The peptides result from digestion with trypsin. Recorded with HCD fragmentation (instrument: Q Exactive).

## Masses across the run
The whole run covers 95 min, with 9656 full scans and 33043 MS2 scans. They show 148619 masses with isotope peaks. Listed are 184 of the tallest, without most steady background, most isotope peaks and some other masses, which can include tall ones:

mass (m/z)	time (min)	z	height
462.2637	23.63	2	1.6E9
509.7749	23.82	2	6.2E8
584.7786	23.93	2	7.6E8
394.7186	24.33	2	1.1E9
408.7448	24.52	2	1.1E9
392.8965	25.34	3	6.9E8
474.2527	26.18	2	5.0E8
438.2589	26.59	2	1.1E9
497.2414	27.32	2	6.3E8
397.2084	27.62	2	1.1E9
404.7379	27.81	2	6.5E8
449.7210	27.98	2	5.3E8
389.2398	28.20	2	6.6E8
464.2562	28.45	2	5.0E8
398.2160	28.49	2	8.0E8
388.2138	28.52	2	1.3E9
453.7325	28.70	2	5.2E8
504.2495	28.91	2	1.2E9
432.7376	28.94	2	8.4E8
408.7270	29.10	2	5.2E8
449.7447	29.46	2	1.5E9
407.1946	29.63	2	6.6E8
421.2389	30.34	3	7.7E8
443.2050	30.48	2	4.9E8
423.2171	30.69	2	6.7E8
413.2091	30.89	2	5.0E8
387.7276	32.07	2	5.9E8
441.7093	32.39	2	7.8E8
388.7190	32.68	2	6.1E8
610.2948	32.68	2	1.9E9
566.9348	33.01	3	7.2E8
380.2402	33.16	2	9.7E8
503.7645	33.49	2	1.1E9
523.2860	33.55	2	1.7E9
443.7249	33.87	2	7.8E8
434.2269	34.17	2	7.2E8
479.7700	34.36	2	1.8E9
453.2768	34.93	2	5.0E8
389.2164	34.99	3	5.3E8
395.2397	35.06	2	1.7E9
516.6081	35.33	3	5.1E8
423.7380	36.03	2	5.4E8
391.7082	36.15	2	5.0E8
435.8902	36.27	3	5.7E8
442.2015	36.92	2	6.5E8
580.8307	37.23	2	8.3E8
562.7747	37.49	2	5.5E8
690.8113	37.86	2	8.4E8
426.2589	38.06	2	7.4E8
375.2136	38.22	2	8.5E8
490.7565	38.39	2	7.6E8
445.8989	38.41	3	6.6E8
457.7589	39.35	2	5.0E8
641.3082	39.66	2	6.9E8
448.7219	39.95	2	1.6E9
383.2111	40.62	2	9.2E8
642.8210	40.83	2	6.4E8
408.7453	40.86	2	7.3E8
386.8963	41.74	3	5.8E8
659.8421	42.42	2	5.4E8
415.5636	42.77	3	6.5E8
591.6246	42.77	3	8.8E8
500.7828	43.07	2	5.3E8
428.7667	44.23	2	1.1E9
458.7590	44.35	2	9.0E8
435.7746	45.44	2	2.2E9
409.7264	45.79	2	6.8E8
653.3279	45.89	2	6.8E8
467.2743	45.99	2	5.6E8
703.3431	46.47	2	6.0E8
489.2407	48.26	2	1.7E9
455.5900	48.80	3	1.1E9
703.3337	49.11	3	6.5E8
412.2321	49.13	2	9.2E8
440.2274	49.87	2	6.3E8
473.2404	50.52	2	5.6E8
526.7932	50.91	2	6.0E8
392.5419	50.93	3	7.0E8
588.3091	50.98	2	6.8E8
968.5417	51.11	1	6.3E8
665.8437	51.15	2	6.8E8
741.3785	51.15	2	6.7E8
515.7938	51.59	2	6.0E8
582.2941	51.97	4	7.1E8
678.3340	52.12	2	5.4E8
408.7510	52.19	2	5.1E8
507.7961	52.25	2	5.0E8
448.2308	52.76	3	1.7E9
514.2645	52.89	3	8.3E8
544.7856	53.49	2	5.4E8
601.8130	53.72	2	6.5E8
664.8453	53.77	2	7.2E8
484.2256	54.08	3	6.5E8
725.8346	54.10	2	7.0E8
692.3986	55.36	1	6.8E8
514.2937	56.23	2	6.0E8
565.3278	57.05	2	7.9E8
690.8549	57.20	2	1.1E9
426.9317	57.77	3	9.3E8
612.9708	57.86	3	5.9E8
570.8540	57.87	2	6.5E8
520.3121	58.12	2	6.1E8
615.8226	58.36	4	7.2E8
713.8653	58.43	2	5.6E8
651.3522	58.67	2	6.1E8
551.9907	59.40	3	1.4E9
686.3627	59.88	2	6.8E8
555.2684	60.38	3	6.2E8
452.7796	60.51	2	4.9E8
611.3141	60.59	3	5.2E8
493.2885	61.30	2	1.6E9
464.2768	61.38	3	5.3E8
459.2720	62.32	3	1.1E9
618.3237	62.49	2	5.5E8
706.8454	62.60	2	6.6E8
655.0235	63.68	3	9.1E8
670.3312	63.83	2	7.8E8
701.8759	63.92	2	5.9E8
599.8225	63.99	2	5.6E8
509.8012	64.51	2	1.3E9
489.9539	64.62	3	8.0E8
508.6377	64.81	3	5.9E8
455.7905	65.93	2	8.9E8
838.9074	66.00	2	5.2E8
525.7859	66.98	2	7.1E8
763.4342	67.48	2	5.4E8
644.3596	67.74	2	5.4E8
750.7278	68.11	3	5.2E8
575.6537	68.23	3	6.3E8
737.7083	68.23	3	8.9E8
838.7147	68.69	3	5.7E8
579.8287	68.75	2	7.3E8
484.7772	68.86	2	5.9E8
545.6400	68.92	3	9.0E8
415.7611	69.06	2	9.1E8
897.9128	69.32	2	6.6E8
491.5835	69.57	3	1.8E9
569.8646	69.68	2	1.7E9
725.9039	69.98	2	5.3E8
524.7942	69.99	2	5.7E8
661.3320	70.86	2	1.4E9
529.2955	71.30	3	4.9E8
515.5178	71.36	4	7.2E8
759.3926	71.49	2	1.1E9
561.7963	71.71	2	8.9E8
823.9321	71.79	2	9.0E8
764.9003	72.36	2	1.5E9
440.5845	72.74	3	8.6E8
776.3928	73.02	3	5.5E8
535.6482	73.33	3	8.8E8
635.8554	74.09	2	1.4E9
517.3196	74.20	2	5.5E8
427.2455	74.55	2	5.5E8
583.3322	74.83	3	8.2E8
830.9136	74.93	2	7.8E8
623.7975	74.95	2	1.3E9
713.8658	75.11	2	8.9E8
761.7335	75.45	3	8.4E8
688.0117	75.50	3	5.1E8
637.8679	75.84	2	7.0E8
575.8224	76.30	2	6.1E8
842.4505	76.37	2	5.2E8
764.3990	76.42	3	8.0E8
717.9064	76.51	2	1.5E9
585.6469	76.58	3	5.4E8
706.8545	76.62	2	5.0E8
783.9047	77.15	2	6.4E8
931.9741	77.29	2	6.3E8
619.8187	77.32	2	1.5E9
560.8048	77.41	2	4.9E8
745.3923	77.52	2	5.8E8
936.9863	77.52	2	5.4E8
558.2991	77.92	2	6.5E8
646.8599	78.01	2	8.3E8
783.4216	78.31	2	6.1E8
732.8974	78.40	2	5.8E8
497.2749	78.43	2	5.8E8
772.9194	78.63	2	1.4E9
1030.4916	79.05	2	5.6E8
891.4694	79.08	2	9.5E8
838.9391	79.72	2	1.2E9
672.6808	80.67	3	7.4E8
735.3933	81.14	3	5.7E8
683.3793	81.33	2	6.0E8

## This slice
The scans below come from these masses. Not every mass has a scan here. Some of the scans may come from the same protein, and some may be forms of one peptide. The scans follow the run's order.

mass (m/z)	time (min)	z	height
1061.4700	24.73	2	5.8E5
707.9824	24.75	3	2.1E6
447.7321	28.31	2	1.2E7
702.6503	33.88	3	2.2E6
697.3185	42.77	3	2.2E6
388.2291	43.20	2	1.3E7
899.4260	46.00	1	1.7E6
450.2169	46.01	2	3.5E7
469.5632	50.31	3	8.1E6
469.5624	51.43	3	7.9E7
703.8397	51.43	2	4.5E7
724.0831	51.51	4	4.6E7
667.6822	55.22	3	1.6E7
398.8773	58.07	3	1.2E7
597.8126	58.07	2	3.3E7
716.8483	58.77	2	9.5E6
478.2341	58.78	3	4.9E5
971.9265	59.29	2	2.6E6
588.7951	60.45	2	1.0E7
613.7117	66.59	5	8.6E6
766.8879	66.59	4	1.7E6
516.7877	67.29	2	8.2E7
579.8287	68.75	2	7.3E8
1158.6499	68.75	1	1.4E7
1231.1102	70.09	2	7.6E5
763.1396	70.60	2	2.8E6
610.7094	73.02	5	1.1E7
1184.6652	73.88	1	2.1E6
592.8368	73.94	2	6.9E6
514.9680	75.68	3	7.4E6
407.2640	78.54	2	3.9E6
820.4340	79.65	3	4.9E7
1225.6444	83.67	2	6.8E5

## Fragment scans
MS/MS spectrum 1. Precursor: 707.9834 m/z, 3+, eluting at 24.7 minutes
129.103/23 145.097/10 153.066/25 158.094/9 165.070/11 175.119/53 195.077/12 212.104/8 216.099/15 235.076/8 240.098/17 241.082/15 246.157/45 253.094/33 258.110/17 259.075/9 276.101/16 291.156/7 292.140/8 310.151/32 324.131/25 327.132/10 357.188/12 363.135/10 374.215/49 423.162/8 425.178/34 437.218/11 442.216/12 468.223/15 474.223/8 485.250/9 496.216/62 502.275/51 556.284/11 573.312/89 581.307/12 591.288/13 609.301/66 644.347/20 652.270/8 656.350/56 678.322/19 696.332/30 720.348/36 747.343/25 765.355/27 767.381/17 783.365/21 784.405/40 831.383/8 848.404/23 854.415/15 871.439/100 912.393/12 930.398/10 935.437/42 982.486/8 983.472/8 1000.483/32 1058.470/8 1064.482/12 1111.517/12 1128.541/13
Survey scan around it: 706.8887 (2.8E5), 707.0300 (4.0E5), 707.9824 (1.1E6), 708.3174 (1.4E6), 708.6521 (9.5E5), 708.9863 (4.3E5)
Call: TAHDALSSM[Oxidation]QESQM[Oxidation]AQQAR
Estimated confidence: confident
Next best: none
Identified fragments:
a2	145.097
y1-NH3	158.094
y1	175.119
int(SQ)	216.099
int(SM[Oxidation])	235.076
int(QE-H2O)	240.098
y2	246.157
int(HD)	253.094
int(QE)	258.110
int(M[Oxidation]Q)	276.101
b3-H2O	292.140
b3	310.151
int(AHD)	324.131
y3-NH3	357.188
int(SM[Oxidation]Q)	363.135
y3	374.215
b4	425.178
int(HDAL)	437.218
y8++	468.223
y4-NH3	485.250
b5	496.216
y4	502.275
y5-NH3	556.284
y5	573.312
a6	581.307
b6-H2O	591.288
b6	609.301
y6-CH4SO	656.350
b7-H2O	678.322
b7	696.332
y6	720.348
b8-H2O	765.355
b8	783.365
y7-CH4SO	784.405
y7-NH3	831.383
y7	848.404
y8-CH4SO	871.439
b9-H2O	912.393
b9	930.398
y8	935.437
y9-CH4SO	1000.483
y9	1064.482
y10-CH4SO	1128.541

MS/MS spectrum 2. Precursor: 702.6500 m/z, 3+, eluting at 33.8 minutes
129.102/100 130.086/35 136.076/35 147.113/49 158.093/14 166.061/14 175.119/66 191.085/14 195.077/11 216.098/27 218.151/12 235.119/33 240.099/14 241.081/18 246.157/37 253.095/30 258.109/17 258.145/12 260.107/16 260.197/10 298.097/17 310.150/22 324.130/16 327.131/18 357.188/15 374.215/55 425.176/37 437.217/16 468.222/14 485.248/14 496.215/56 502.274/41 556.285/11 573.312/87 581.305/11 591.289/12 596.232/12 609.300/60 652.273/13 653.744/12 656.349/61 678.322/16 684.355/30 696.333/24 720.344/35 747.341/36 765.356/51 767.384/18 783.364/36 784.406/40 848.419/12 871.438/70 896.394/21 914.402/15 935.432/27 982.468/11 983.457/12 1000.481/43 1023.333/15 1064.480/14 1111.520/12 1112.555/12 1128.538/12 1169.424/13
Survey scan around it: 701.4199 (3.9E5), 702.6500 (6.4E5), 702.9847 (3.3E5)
Against scan 1, this peptide measures about 16.00 Da lighter. Shared peaks include that scan's y2, y3, y4, y5, y6, y8, y8++ and y9. Moved by the same mass: that scan's b9 to 914.402.
Call: TAHDALSSMQESQM[Oxidation]AQQAR
Estimated confidence: confident
Next best: none
Identified fragments:
y1-NH3	158.093
y1	175.119
int(SQ)	216.098
int(QE-H2O)	240.099
y2	246.157
int(HD)	253.095
int(QE)	258.109
int(MQ)	260.107
b3	310.150
int(AHD)	324.130
y3-NH3	357.188
y3	374.215
b4	425.176
int(HDAL)	437.217
y8++	468.222
y4-NH3	485.248
b5	496.215
y4	502.274
y5-NH3	556.285
y5	573.312
a6	581.305
b6-H2O	591.289
b6	609.300
y6-CH4SO	656.349
b7-H2O	678.322
b7	696.333
y6	720.344
b8-H2O	765.356
b8	783.364
y7-CH4SO	784.406
y8-CH4SO	871.438
b9-H2O	896.394
b9	914.402
y8	935.432
y9-CH4SO	1000.481
y9	1064.480
y10-CH4SO	1128.538

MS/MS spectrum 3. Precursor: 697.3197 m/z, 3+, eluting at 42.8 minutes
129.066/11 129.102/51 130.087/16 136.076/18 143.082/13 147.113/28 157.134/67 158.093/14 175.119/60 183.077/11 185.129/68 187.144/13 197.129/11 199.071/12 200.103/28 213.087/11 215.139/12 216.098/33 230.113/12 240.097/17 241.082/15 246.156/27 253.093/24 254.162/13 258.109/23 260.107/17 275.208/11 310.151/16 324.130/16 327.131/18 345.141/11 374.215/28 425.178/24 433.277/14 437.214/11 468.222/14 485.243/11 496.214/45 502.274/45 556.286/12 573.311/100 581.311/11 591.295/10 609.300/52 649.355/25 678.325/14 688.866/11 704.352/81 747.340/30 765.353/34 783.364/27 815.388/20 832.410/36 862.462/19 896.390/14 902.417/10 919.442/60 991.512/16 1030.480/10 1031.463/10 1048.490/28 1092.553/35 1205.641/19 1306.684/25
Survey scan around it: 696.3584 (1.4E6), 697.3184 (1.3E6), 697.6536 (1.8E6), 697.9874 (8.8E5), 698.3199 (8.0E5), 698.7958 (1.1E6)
Relative to scan 2, this peptide measures about 15.99 Da lighter. Recurring here: scan 2's b5, b6, b8, y1, y2, y3, y4 and y5. Shifted by that mass: scan 2's y6 to 704.352, y8 to 919.442, y9 to 1048.490.
Call: TAHDALSSMQESQMAQQAR
Estimated confidence: confident
Next best: none
Identified fragments:
int(AL-CO)	157.134
y1-NH3	158.093
y1	175.119
int(AL)	185.129
int(AQ)	200.103
int(SQ)	216.098
int(QE-CO)	230.113
int(QE-H2O)	240.097
y2	246.156
int(HD)	253.093
int(QE)	258.109
int(MQ)	260.107
b3	310.151
int(AHD)	324.130
int(QES-H2O)	327.131
int(QES)	345.141
y3	374.215
b4	425.178
int(HDAL)	437.214
a5	468.222
y4-NH3	485.243
b5	496.214
y4	502.274
y5-NH3	556.286
y5	573.311
b6-H2O	591.295
b6	609.300
b7-H2O	678.325
y6	704.352
b8-H2O	765.353
b8	783.364
y7-NH3	815.388
y7	832.410
b9-H2O	896.390
y8-NH3	902.417
y8	919.442
y9-H2O	1030.480
y9-NH3	1031.463
y9	1048.490

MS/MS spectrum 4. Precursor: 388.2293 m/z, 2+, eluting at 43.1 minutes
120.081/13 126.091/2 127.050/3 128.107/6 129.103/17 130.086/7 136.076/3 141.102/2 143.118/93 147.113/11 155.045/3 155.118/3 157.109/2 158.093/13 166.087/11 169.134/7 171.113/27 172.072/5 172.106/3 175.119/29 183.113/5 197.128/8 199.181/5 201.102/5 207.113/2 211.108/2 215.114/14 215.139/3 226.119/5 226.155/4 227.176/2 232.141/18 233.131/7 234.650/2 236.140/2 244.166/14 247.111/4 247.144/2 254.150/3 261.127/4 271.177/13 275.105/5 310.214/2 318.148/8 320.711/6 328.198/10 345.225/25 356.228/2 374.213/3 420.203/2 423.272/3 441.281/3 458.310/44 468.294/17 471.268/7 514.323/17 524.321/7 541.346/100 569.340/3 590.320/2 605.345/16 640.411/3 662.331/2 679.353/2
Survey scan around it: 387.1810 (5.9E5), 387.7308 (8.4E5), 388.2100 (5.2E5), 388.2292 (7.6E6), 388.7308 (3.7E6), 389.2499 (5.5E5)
Call: AVM[Oxidation]LLGR
Estimated confidence: confident
Next best: none
Identified fragments:
a2	143.118
y1-H2O	157.109
y1-NH3	158.093
b2	171.113
y1	175.119
int(LL-CO)	199.181
y2-NH3	215.114
int(LL)	227.176
y2	232.141
int(M[Oxidation]L-CO)	233.131
int(VM[Oxidation])	247.111
b3-CH4SO	254.150
int(M[Oxidation]L)	261.127
b3	318.148
y3-NH3	328.198
y3	345.225
prec-CH4SO++	356.228
int(M[Oxidation]LL)	374.213
y4-NH3	441.281
y4	458.310
y5-CH4SO	541.346
y5	605.345
y6-CH4SO	640.411

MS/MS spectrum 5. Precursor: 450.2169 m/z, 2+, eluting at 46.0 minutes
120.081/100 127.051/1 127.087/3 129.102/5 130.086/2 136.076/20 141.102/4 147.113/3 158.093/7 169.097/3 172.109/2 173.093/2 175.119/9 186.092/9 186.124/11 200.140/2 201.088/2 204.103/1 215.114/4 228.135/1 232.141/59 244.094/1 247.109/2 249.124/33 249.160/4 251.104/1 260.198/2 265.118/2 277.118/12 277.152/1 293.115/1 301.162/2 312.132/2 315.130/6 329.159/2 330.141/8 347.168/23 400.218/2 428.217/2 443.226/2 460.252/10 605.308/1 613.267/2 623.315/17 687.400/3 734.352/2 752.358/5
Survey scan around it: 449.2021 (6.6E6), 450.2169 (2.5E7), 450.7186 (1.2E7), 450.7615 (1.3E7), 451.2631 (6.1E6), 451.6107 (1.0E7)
Call: FEYLN[Deamidated]GR
Estimated confidence: confident
Next best: none
Identified fragments:
imm(F)	120.081
imm(Y)	136.076
y1-NH3	158.093
y1	175.119
y2-NH3	215.114
y2	232.141
a2	249.124
int(EY-CO)	265.118
b2	277.118
int(EY)	293.115
y3-H2O	329.159
y3-NH3	330.141
y3	347.168
y4-NH3	443.226
y4	460.252
y5	623.315
y6-H2O	734.352
y6	752.358

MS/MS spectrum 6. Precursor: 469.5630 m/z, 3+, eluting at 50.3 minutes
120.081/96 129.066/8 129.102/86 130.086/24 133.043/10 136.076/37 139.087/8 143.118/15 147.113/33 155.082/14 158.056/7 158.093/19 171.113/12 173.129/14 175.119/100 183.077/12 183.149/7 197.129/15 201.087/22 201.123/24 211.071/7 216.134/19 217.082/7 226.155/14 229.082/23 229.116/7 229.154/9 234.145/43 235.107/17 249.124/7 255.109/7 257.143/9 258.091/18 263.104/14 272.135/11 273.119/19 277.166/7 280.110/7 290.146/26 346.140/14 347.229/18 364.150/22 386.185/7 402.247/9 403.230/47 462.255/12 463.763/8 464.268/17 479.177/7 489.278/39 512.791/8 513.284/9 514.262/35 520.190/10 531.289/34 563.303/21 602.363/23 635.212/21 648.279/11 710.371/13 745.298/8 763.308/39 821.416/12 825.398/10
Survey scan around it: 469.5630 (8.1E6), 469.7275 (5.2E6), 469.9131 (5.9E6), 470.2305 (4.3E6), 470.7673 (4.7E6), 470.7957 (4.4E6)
Call: KPC[Carbamidomethyl]FDDLQIDR
Estimated confidence: confident
Next best: none
Identified fragments:
imm(F)	120.081
imm(C(cam))	133.043
y1-NH3	158.093
y1	175.119
b2	226.155
y4-H2O++	257.143
y2-H2O	272.135
y2-NH3	273.119
y2	290.146
b3	386.185
y3	403.230
y4-H2O	513.284
y4-NH3	514.262
int(PC[Carbamidomethyl]FD)	520.190
y4	531.289
int(PC[Carbamidomethyl]FDD)	635.212
b5	648.279
b6-H2O	745.298
b6	763.308

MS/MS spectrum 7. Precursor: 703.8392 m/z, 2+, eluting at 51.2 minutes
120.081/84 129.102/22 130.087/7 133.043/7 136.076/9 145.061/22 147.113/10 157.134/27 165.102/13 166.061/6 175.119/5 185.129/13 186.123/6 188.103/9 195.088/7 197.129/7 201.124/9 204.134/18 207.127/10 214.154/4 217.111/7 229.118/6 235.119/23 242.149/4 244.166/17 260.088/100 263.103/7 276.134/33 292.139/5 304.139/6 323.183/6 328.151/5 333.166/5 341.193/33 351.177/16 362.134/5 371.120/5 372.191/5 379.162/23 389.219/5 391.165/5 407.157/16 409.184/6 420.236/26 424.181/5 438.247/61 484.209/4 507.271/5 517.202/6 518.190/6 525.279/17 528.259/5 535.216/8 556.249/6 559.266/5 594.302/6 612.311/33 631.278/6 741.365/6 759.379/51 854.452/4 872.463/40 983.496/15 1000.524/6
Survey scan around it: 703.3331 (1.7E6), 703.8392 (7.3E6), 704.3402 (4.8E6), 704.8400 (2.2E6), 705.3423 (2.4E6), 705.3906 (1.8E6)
Call: SGDFQLFSSPHGK
Estimated confidence: confident
Next best: none
Identified fragments:
imm(F)	120.081
y1-H2O	129.102
y1-NH3	130.087
b2	145.061
y1	147.113
y2-H2O	186.123
int(HG)	195.088
y2	204.134
int(QL-CO)	214.154
int(PH)	235.119
int(QL)	242.149
b3	260.088
int(DF)	263.103
int(FQ)	276.134
int(PHG)	292.139
y3-H2O	323.183
y3	341.193
a4	379.162
int(FQL)	389.219
b4	407.157
int(SSPH)	409.184
y4-H2O	420.236
y4	438.247
y5-H2O	507.271
b5-H2O	517.202
b5-NH3	518.190
y5	525.279
b5	535.216
y6-H2O	594.302
y6	612.311
b6-NH3	631.278
y7-H2O	741.365
y7	759.379
y8-H2O	854.452
y8	872.463
y9-NH3	983.496
y9	1000.524

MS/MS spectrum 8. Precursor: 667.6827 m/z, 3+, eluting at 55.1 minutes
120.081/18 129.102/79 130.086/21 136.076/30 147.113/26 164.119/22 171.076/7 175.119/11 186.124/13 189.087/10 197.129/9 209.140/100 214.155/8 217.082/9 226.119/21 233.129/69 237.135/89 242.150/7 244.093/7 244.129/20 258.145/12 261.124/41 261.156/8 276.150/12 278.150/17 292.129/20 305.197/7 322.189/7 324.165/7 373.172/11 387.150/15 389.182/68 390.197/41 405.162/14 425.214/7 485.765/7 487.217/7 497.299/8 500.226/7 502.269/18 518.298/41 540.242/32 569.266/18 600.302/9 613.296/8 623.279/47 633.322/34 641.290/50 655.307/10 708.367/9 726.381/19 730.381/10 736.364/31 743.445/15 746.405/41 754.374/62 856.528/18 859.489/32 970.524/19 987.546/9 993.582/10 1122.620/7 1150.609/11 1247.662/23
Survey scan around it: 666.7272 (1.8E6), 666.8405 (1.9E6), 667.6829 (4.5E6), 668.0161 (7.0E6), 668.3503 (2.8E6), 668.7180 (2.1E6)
Call: HVSTDTLPYQILDKNEK
Estimated confidence: confident
Next best: none
Identified fragments:
y1-H2O	129.102
y1-NH3	130.086
imm(Y)	136.076
y1	147.113
int(ST-H2O)	171.076
int(ST)	189.087
a2	209.140
int(QI-CO)	214.155
int(TD)	217.082
int(PY-CO)	233.129
b2	237.135
int(QI)	242.150
int(NE)	244.093
int(DK)	244.129
y2-H2O	258.145
int(PY)	261.124
int(YQ)	292.129
b3	324.165
y3-NH3	373.172
int(PYQ)	389.182
y3	390.197
int(STDT)	405.162
b4	425.214
y8-NH3++	485.765
int(DKNE)	487.217
int(LPYQ)	502.269
y4	518.298
b5	540.242
a6	613.296
b6-H2O	623.279
y5	633.322
b6	641.290
a7	726.381
int(PYQILD)	730.381
b7-H2O	736.364
y6	746.405
b7	754.374
y7	859.489
y8-NH3	970.524
y8	987.546
y9	1150.609
y10	1247.662
Apparently also in the isolation window: NVEHIEINIVR/2 at m/z 668.37, with y1 175.119, y6 743.445, y7 856.528, y8 993.582, y9 1122.620

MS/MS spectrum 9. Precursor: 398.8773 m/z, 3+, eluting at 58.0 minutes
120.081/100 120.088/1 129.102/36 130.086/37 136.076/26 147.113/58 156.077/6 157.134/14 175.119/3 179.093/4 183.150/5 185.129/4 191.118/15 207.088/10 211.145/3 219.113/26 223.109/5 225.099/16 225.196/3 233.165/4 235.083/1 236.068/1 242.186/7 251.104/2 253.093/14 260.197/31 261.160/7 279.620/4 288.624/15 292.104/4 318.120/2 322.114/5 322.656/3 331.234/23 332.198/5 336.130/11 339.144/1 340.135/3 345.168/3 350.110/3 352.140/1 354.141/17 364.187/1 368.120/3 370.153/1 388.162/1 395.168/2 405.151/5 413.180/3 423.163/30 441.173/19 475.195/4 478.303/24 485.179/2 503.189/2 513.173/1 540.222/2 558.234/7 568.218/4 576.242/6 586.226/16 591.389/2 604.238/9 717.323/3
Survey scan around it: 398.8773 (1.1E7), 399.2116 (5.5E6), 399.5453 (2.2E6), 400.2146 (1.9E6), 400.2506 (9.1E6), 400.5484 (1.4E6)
Call: TDHSYLFALK
Estimated confidence: confident
Next best: none
Identified fragments:
imm(F)	120.081
y1-H2O	129.102
y1-NH3	130.086
imm(Y)	136.076
y1	147.113
int(AL-CO)	157.134
int(AL)	185.129
int(FA-CO)	191.118
int(HS-H2O)	207.088
int(FA)	219.113
int(SY-CO)	223.109
int(HS)	225.099
int(LF-CO)	233.165
y2-H2O	242.186
int(SY)	251.104
int(DH)	253.093
y2	260.197
int(LF)	261.160
y3	331.234
int(LFA)	332.198
b3-H2O	336.130
b3	354.141
int(SYL)	364.187
int(HSY-H2O)	370.153
int(HSY)	388.162
a4	413.180
b4-H2O	423.163
b4	441.173
y4	478.303
int(DHSY)	503.189
a5	576.242
b5-H2O	586.226
y5	591.389
b5	604.238
b6	717.323

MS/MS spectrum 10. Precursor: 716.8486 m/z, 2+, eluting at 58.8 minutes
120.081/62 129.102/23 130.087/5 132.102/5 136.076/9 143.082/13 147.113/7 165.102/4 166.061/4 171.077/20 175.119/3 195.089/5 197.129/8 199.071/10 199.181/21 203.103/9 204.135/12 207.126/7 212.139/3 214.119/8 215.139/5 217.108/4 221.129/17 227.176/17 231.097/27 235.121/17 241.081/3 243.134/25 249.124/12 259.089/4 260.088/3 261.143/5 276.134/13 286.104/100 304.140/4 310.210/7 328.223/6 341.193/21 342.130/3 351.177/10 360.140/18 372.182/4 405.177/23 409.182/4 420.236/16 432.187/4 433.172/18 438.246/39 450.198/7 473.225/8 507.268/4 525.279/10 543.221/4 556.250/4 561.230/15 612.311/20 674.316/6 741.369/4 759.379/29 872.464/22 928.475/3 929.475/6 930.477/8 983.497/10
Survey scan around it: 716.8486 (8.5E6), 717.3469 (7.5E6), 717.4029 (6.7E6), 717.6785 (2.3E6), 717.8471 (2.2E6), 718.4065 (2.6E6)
Against scan 7, the neutral mass is about 26.02 Da heavier. The peaks in common include that scan's y1, y2, y3, y4, y5, y6, y7 and y8. Moved by the same mass: that scan's b2 to 171.077, b3 to 286.104, b4 to 433.172, b5 to 561.230.
Call: [Delta:H(2)C(2)]-SGDFQLFSSPHGK
Estimated confidence: fairly confident
Next best: none
Identified fragments:
imm(F)	120.081
y1-H2O	129.102
y1-NH3	130.087
a2	143.082
y1	147.113
b2	171.077
int(HG)	195.089
y2	204.135
int(PH-CO)	207.126
int(PH)	235.121
int(FQ)	276.134
b3	286.104
y3	341.193
a4	405.177
int(SSPH)	409.182
y4-H2O	420.236
b4	433.172
y4	438.246
y5-H2O	507.268
y5	525.279
b5-H2O	543.221
b5	561.230
y6	612.311
b6	674.316
y7-H2O	741.369
y7	759.379
y8	872.464
y9-NH3	983.497

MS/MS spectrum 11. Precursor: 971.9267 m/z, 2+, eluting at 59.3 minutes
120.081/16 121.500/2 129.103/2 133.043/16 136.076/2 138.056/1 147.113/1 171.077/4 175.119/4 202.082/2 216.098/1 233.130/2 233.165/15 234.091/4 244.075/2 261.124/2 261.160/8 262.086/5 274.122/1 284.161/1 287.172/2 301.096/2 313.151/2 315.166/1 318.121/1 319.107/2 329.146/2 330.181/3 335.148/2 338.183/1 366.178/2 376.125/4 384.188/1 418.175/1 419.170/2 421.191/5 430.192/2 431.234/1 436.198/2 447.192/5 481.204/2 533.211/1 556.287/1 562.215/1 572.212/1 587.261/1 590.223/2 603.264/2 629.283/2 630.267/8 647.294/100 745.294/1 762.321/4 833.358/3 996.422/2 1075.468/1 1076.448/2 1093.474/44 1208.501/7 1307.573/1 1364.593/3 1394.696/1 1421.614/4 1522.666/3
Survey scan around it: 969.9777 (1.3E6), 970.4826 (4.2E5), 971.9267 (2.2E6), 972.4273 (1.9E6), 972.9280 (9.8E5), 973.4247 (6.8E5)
Call: FLC[Carbamidomethyl]TGGVDPYADPNTC[Carbamidomethyl]R
Estimated confidence: confident
Next best: none
Identified fragments:
imm(F)	120.081
imm(C(cam))	133.043
imm(Y)	136.076
y1	175.119
int(NT)	216.098
int(PY-CO)	233.130
a2	233.165
int(C[Carbamidomethyl]T-CO)	234.091
int(C[Carbamidomethyl]T-H2O)	244.075
int(PY)	261.124
b2	261.160
int(C[Carbamidomethyl]T)	262.086
int(LC[Carbamidomethyl])	274.122
int(C[Carbamidomethyl]TG-H2O)	301.096
int(PNT)	313.151
int(TGGV)	315.166
y2-NH3	318.121
int(C[Carbamidomethyl]TG)	319.107
int(GGVD)	329.146
y2	335.148
y3-NH3	419.170
b3	421.191
y3	436.198
y4-NH3	533.211
y5-H2O	629.283
y5-NH3	630.267
y5	647.294
y6-NH3	745.294
y6	762.321
y7	833.358
y8	996.422
y9-H2O	1075.468
y9-NH3	1076.448
y9	1093.474
y10	1208.501
y11	1307.573
y12	1364.593
y13	1421.614
y14	1522.666

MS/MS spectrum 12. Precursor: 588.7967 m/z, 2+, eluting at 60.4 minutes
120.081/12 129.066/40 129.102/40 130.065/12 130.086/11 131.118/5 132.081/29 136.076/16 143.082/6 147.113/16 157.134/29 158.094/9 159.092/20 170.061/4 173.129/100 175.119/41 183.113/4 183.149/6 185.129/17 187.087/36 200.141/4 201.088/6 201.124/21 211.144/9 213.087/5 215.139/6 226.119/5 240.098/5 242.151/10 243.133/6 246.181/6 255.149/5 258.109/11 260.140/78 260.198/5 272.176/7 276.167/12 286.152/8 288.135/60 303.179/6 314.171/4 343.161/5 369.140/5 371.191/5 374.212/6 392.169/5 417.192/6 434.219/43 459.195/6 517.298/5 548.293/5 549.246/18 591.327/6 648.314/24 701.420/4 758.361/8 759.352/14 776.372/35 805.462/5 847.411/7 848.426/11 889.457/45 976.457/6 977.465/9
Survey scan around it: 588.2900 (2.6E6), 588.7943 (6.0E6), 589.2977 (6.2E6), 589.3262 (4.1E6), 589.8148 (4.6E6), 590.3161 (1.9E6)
Call: TWIQVDMQR
Estimated confidence: confident
Next best: none
Identified fragments:
y1-NH3	158.094
imm(W)	159.092
y1	175.119
int(IQ)	242.151
a2	260.140
y2-NH3	286.152
b2	288.135
y2	303.179
int(QVD)	343.161
y3-NH3	417.192
y3	434.219
y4	549.246
y5	648.314
y6-H2O	758.361
y6-NH3	759.352
y6	776.372
y7	889.457

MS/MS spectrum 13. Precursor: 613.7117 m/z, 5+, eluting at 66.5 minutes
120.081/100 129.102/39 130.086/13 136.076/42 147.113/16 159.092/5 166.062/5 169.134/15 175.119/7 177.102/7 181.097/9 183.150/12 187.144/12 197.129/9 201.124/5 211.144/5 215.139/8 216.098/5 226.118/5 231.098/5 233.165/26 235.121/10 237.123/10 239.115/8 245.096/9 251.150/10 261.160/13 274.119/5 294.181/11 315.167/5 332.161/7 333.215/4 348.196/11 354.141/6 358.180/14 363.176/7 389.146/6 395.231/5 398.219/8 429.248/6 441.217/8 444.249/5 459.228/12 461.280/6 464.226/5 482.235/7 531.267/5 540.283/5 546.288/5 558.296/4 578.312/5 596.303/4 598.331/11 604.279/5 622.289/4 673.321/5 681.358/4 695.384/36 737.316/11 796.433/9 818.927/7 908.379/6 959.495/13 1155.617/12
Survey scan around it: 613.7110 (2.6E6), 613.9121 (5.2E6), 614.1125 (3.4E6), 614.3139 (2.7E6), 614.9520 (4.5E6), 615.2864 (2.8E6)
Call: M[Oxidation]PITYDNGFLFIHTDKPVYTPHQSVK
Estimated confidence: confident
Next best: none
Identified fragments:
imm(F)	120.081
y1-H2O	129.102
y1-NH3	130.086
imm(Y)	136.076
y1	147.113
int(PV-CO)	169.134
b2-CH4SO	181.097
int(PI-CO)	183.150
int(IT-CO)	187.144
int(PV)	197.129
int(PI)	211.144
int(IT)	215.139
int(QS)	216.098
int(FL-CO)	233.165
int(PH)	235.121
int(HT)	239.115
b2	245.096
int(IH)	251.150
int(FL)	261.160
b3-CH4SO	294.181
int(QSV)	315.167
y3	333.215
y6++	348.196
int(HTD)	354.141
b3	358.180
int(PHQ)	363.176
b4-CH4SO	395.231
int(FIH)	398.219
b4-H2O	441.217
y4-NH3	444.249
b4	459.228
int(TPHQ)	464.226
int(HTDK)	482.235
y14+++	546.288
b5-CH4SO	558.296
y10++	578.312
y5	598.331
b5-H2O	604.279
b5	622.289
b6-CH4SO	673.321
y6	695.384
b6	737.316
y7	796.433
y14++	818.927
b8	908.379
y8	959.495
y10	1155.617

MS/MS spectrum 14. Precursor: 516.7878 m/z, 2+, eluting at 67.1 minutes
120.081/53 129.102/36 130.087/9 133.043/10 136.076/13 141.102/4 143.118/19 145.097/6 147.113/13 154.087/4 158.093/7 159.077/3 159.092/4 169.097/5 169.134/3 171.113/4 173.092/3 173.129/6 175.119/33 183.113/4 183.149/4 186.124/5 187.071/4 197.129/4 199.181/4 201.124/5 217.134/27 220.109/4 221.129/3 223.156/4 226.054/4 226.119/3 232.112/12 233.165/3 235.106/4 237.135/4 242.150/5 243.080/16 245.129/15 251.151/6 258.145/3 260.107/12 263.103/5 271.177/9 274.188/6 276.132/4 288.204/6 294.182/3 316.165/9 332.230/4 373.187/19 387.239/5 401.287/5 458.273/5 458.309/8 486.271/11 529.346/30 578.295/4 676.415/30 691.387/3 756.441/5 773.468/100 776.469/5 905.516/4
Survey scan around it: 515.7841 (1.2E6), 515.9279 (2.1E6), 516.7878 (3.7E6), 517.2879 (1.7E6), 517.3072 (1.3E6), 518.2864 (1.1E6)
Call: VC[Carbamidomethyl]PFAGIIR
Estimated confidence: confident
Next best: none
Identified fragments:
imm(F)	120.081
imm(C(cam))	133.043
int(GI-CO)	143.118
y1-NH3	158.093
int(GI)	171.113
y1	175.119
int(PF-CO)	217.134
a2	232.112
int(AGI)	242.150
int(PF)	245.129
b2	260.107
y2-NH3	271.177
int(FAG)	276.132
y2	288.204
int(PFA)	316.165
int(PFAG)	373.187
y7++	387.239
y3	401.287
y4	458.309
int(PFAGI)	486.271
y5	529.346
y6	676.415
y7-NH3	756.441
y7	773.468

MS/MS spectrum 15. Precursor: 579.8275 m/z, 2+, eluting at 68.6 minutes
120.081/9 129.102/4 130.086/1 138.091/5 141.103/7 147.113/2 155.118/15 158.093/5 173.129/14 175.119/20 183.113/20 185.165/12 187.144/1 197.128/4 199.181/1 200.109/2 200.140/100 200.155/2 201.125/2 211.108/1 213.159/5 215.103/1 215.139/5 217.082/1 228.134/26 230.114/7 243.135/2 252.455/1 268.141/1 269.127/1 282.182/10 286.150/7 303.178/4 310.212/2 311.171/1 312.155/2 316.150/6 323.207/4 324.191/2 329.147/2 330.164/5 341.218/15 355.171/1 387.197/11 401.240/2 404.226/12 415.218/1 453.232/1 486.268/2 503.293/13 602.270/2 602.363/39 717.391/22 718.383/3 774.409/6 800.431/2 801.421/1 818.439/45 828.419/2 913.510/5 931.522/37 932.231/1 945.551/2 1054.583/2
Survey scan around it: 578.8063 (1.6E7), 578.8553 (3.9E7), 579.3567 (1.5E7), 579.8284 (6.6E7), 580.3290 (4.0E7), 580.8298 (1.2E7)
Call: NLLTDVVTQR
Estimated confidence: confident
Next best: none
Identified fragments:
y1-NH3	158.093
int(VT-CO)	173.129
y1	175.119
int(VT-H2O)	183.113
int(LT-CO)	187.144
int(LT-H2O)	197.128
a2	200.140
int(VT)	201.125
b2-NH3	211.108
int(DV)	215.103
int(LT)	215.139
int(TD)	217.082
b2	228.134
int(TQ)	230.114
y2-NH3	286.150
y2	303.178
int(LTD-H2O)	312.155
int(TDV)	316.150
b3-H2O	323.207
b3-NH3	324.191
int(LTD)	330.164
b3	341.218
y3-NH3	387.197
y3	404.226
int(TDVV)	415.218
y4-NH3	486.268
y4	503.293
y5	602.363
y6	717.391
y7-H2O	800.431
y7	818.439
y8-H2O	913.510
y8	931.522

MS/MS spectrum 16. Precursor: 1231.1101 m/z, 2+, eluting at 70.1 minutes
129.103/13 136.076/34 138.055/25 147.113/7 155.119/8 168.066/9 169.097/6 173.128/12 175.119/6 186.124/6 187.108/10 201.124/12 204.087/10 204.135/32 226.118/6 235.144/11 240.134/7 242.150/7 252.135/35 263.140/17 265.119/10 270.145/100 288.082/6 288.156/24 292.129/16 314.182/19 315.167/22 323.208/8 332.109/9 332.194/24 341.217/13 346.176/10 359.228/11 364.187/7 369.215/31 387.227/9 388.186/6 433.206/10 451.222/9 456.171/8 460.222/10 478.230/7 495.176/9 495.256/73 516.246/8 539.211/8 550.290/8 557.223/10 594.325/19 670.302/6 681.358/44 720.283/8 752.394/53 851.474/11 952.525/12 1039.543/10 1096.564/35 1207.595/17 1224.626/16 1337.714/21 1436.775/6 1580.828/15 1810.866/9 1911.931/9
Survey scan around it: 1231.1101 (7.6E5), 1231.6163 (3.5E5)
Call: VSTVYTN[Deamidated]DGSVLQGSTVASVYQGK
Estimated confidence: fairly confident
Next best: none
Identified fragments:
y1-H2O	129.103
imm(Y)	136.076
y1	147.113
b2-H2O	169.097
int(TV-CO)	173.128
y2-H2O	186.124
b2	187.108
int(TV)	201.124
y2	204.135
int(VY-CO)	235.144
int(LQ)	242.150
int(VY)	263.140
int(YT)	265.119
b3-H2O	270.145
int(N[Deamidated]DG)	288.082
b3	288.156
int(YQ)	292.129
y3-H2O	314.182
y3-NH3	315.167
int(TN[Deamidated]D)	332.109
y3	332.194
int(VLQ)	341.217
int(TVY-H2O)	346.176
a4	359.228
int(TVY)	364.187
b4-H2O	369.215
b4	387.227
int(STVY)	451.222
y4-NH3	478.230
int(YTN[Deamidated]D)	495.176
y4	495.256
b5	550.290
y5	594.325
y6	681.358
y7	752.394
y10	1039.543
y11	1096.564
y12-NH3	1207.595
y12	1224.626
y13	1337.714
y14	1436.775
y16	1580.828
y19	1911.931

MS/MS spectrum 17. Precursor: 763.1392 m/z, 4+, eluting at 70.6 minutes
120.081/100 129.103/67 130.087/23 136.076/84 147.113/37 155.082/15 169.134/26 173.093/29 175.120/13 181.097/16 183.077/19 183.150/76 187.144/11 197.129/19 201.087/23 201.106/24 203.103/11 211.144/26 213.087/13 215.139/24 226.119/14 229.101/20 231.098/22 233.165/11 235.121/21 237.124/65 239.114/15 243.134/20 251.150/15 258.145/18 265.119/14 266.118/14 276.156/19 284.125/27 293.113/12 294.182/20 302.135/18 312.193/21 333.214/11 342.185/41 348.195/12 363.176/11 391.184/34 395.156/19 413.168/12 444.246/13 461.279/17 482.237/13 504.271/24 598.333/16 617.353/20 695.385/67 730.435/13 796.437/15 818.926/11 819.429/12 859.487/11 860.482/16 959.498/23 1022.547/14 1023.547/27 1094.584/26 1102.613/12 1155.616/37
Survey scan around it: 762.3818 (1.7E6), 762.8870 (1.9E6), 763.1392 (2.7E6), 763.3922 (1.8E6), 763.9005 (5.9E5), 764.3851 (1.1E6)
Call: MPITYDNGFLFIHTDKPVYTPHQSVK with an M+1 precursor
Estimated confidence: leaning
Next best: MPITYDN[Deamidated]GFLFIHTDKPVYTPHQSVK, doubtful
The 1 Da shift has two readings: isotope or deamidation.
Identified fragments, assuming the first:
imm(F)	120.081
y1-H2O	129.103
y1-NH3	130.087
imm(Y)	136.076
y1	147.113
a2	201.106
b2	229.101
int(PIT-H2O)	294.182
int(PIT)	312.193
y3	333.214
b3	342.185
y6++	348.195
int(PHQ)	363.176
y4-NH3	444.246
int(HTDK)	482.237
y5	598.333
y6	695.385
y7	796.437
y14++	818.926
y14++ isotope	819.429
y8	959.498
y10	1155.616

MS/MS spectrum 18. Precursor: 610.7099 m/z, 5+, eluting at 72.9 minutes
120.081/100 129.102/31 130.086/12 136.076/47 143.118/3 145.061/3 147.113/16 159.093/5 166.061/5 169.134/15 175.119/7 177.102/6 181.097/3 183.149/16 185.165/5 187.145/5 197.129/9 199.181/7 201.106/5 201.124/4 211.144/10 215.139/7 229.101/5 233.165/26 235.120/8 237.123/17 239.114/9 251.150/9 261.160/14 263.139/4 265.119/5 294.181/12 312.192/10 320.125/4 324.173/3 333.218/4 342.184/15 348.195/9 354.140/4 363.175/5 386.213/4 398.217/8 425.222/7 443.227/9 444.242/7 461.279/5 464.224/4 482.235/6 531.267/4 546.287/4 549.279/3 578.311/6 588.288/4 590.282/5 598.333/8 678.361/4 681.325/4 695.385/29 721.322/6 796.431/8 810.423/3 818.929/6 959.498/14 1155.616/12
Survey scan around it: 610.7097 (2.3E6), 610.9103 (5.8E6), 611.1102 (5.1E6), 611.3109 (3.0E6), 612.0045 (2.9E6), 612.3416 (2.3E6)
Against scan 13, this peptide measures about 15.01 Da lighter. The peaks in common include that scan's y6, y6++, y7, y8, y10, y10++, y14++ and y14+++.
Call: MPITYDN[Deamidated]GFLFIHTDKPVYTPHQSVK
Estimated confidence: fairly confident
Next best: none
Identified fragments:
imm(F)	120.081
y1-H2O	129.102
y1-NH3	130.086
imm(Y)	136.076
y1	147.113
int(PV-CO)	169.134
int(PI-CO)	183.149
int(IT-CO)	187.145
int(PV)	197.129
a2	201.106
int(PI)	211.144
int(IT)	215.139
b2	229.101
int(FL-CO)	233.165
int(PH)	235.120
int(TY-CO)	237.123
int(HT)	239.114
int(IH)	251.150
int(FL)	261.160
int(VY)	263.139
int(TY)	265.119
int(PIT-H2O)	294.181
int(PIT)	312.192
int(N[Deamidated]GF)	320.125
b3-H2O	324.173
y3	333.218
b3	342.184
y6++	348.195
int(HTD)	354.140
int(FIH)	398.217
b4-H2O	425.222
b4	443.227
y4-NH3	444.242
y4	461.279
int(TPHQ)	464.224
int(HTDK)	482.235
y14+++	546.287
int(PHQSV)	549.279
y10++	578.311
b5-H2O	588.288
int(PITYD)	590.282
y5	598.333
y6-NH3	678.361
y6	695.385
b6	721.322
y7	796.431
y14-NH3++	810.423
y14++	818.929
y8	959.498
y10	1155.616

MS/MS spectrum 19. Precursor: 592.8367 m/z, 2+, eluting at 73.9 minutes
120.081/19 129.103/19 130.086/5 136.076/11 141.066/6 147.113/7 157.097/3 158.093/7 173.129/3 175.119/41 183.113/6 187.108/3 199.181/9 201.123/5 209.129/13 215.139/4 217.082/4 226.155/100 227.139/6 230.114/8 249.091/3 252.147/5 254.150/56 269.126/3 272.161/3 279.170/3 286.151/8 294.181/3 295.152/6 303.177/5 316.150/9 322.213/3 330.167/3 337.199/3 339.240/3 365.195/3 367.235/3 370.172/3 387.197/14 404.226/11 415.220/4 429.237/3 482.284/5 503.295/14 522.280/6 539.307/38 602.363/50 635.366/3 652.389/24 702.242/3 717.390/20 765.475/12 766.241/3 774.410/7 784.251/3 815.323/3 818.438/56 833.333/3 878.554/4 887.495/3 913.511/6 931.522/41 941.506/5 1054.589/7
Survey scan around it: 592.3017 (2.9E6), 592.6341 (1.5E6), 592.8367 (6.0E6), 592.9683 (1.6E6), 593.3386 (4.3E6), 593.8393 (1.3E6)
Against scan 15, this peptide measures about 26.02 Da heavier. Shared peaks include scan 15's y1, y2, y3, y4, y5, y6, y7 and y8. Shifted by that mass: that scan's b2 to 254.150, b3 to 367.235.
Call: [Delta:H(2)C(2)]-NLLTDVVTQR
Estimated confidence: fairly confident
Next best: none
Identified fragments:
b1	141.066
y1-NH3	158.093
int(VT-CO)	173.129
y1	175.119
int(VT-H2O)	183.113
int(VT)	201.123
int(LT)	215.139
int(TD)	217.082
a2	226.155
int(TQ)	230.114
b2	254.150
y2-NH3	286.151
y2	303.177
int(TDV)	316.150
int(LTD)	330.167
a3	339.240
b3	367.235
y3-NH3	387.197
y3	404.226
int(TDVV)	415.220
int(LTDV)	429.237
y4	503.295
y5	602.363
y6	717.390
y7	818.438
y8-H2O	913.511
y8	931.522

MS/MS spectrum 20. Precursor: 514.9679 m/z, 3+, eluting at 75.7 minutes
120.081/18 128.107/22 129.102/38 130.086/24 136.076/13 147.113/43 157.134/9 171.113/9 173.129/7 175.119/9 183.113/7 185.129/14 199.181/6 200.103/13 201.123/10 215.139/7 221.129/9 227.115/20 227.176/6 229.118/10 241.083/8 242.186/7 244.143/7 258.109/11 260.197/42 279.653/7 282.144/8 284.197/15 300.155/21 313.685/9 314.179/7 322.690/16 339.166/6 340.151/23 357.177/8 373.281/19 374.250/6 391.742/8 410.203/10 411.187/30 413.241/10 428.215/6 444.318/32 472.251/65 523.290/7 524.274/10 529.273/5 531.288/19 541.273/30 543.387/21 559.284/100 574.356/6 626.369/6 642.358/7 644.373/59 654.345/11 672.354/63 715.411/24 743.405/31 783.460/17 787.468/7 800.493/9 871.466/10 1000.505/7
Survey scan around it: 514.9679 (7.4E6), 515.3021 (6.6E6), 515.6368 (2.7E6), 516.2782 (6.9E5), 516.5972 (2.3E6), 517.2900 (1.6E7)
Call: SRLDSLAQEVALLK
Estimated confidence: confident
Next best: none
Identified fragments:
y1-H2O	129.102
y1-NH3	130.086
y1	147.113
int(LA-CO)	157.134
int(VA)	171.113
int(SL-CO)	173.129
int(SL-H2O)	183.113
int(LA)	185.129
int(LL-CO)	199.181
int(AQ)	200.103
int(SL)	201.123
b2-NH3	227.115
int(LL)	227.176
int(LD)	229.118
y2-H2O	242.186
b2	244.143
int(QE)	258.109
y2	260.197
int(EVA-H2O)	282.144
int(VAL)	284.197
int(EVA)	300.155
int(QEV-H2O)	339.166
int(QEV)	357.177
y3	373.281
y7-H2O++	391.742
int(EVAL)	413.241
int(AQEV)	428.215
y4	444.318
b4	472.251
a5	531.288
b5-H2O	541.273
y5	543.387
b5	559.284
b12++	642.358
a7	715.411
b7	743.405
y7-NH3	783.460
y7	800.493
b8	871.466
b9	1000.505

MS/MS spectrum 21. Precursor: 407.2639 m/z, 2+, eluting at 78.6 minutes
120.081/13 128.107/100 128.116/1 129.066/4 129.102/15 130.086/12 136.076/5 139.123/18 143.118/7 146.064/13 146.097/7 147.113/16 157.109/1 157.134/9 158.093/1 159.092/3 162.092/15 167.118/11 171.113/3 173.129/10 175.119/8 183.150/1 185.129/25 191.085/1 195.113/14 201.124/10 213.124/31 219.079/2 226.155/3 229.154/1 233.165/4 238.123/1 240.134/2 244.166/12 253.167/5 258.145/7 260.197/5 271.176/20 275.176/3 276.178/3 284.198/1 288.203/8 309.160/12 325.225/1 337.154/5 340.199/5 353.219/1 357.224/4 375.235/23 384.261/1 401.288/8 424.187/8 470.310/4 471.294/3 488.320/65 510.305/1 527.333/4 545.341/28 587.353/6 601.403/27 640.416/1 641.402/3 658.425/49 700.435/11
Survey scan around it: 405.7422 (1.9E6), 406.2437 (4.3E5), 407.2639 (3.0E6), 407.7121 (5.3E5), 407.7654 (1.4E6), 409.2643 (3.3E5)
Call: [Acetyl]-GLLSILR
Estimated confidence: confident
Next best: none
Identified fragments:
y1-H2O	157.109
y1-NH3	158.093
y1	175.119
a2	185.129
b2-H2O	195.113
b2	213.124
y2-NH3	271.176
y2	288.203
y3-NH3	384.261
y3	401.288
y4-H2O	470.310
y4-NH3	471.294
y4	488.320
y5	601.403

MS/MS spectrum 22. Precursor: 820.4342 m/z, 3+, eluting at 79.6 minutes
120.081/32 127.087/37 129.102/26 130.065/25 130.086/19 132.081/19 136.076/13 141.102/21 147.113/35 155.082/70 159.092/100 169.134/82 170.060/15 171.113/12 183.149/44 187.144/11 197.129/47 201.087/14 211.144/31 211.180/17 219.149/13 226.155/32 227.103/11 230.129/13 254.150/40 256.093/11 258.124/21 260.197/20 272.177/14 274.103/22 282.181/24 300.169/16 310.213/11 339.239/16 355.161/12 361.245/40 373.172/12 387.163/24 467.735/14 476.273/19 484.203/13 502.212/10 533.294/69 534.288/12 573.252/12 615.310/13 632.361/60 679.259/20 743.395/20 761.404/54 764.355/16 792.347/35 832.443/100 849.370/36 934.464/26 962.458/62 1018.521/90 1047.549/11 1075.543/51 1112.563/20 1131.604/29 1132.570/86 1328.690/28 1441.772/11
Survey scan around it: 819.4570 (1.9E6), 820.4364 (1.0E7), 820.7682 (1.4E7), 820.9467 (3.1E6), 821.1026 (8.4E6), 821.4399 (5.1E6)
Call: GPEEEHLGLLGPVIWAEVGDTIK
Estimated confidence: confident
Next best: none
Identified fragments:
a2	127.087
y1-H2O	129.102
y1-NH3	130.086
y1	147.113
b2	155.082
imm(W)	159.092
int(PV-CO)	169.134
int(LG)	171.113
int(PV)	197.129
int(AE)	201.087
int(PE)	227.103
y4-NH3++	230.129
int(GPV)	254.150
int(GDT-H2O)	256.093
int(WA)	258.124
y2	260.197
int(IW-CO)	272.177
int(GDT)	274.103
int(IW)	300.169
int(PVI)	310.213
y3	361.245
int(VGDT)	373.172
y4	476.273
y5	533.294
b12++	615.310
y6	632.361
y7-H2O	743.395
y7	761.404
a7	764.355
b7	792.347
y8	832.443
b8	849.370
a9	934.464
b9	962.458
y9	1018.521
a10	1047.549
b10	1075.543
y10	1131.604
b11	1132.570
b13	1328.690
b14	1441.772

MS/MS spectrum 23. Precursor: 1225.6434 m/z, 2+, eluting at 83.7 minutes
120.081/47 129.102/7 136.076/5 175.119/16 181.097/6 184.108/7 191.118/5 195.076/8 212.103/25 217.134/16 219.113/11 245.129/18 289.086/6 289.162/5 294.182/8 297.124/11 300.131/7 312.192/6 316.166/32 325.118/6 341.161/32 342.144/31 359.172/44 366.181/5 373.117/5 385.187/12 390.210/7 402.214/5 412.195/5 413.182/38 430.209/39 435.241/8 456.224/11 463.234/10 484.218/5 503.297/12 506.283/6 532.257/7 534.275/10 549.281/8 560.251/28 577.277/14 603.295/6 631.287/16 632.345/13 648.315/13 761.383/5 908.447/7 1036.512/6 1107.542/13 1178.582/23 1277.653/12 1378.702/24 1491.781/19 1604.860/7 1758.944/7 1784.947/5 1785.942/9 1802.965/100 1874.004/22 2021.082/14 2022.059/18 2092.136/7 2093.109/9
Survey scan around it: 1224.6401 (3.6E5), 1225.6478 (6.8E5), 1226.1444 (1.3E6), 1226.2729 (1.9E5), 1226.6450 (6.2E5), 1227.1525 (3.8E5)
Call: NPFAFAPTLLTVAAQFEELTNR
Estimated confidence: confident
Next best: none
Identified fragments:
imm(F)	120.081
y1	175.119
a2	184.108
int(FA-CO)	191.118
b2-NH3	195.076
b2	212.103
int(PF-CO)	217.134
int(FA)	219.113
int(PF)	245.129
y2	289.162
int(PTL-H2O)	294.182
int(PTL)	312.192
int(PFA)	316.166
b3-H2O	341.161
b3-NH3	342.144
b3	359.172
int(FAF)	366.181
y3	390.210
a4	402.214
b4-H2O	412.195
b4-NH3	413.182
b4	430.209
int(PFAF)	463.234
y4	503.297
int(PFAFA)	534.275
a5	549.281
b5-NH3	560.251
b5	577.277
b6-NH3	631.287
b6	648.315
y6	761.383
y7	908.447
y8	1036.512
y9	1107.542
y10	1178.582
y11	1277.653
y12	1378.702
y13	1491.781
y14	1604.860
y16-H2O	1784.947
y16-NH3	1785.942
y16	1802.965
y17	1874.004
y18	2021.082

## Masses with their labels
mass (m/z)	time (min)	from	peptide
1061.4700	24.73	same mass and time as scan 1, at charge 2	TAHDALSSM[Oxidation]QESQM[Oxidation]AQQAR
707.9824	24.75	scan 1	TAHDALSSM[Oxidation]QESQM[Oxidation]AQQAR
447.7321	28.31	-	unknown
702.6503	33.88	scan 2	TAHDALSSMQESQM[Oxidation]AQQAR
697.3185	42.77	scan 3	TAHDALSSMQESQMAQQAR
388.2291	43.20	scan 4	AVM[Oxidation]LLGR
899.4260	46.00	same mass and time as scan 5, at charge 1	FEYLN[Deamidated]GR
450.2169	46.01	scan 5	FEYLN[Deamidated]GR
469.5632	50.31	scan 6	KPC[Carbamidomethyl]FDDLQIDR
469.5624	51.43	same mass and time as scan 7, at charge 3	SGDFQLFSSPHGK
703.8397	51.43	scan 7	SGDFQLFSSPHGK
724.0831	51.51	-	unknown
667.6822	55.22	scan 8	HVSTDTLPYQILDKNEK
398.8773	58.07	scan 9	TDHSYLFALK
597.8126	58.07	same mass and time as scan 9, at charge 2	TDHSYLFALK
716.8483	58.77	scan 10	[Delta:H(2)C(2)]-SGDFQLFSSPHGK
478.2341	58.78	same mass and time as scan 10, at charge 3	[Delta:H(2)C(2)]-SGDFQLFSSPHGK
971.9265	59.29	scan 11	FLC[Carbamidomethyl]TGGVDPYADPNTC[Carbamidomethyl]R
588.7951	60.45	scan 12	TWIQVDMQR
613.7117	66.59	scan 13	M[Oxidation]PITYDNGFLFIHTDKPVYTPHQSVK
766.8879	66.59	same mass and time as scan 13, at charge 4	M[Oxidation]PITYDNGFLFIHTDKPVYTPHQSVK
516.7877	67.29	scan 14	VC[Carbamidomethyl]PFAGIIR
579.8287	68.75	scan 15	NLLTDVVTQR
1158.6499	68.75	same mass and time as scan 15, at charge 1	NLLTDVVTQR
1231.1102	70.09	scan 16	VSTVYTN[Deamidated]DGSVLQGSTVASVYQGK
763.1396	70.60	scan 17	MPITYDNGFLFIHTDKPVYTPHQSVK with an M+1 precursor (uncertain)
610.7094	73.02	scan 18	MPITYDN[Deamidated]GFLFIHTDKPVYTPHQSVK
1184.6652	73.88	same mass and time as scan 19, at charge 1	[Delta:H(2)C(2)]-NLLTDVVTQR
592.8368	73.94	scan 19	[Delta:H(2)C(2)]-NLLTDVVTQR
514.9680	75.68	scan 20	SRLDSLAQEVALLK
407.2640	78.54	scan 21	[Acetyl]-GLLSILR
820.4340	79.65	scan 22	GPEEEHLGLLGPVIWAEVGDTIK
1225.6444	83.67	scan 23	NPFAFAPTLLTVAAQFEELTNR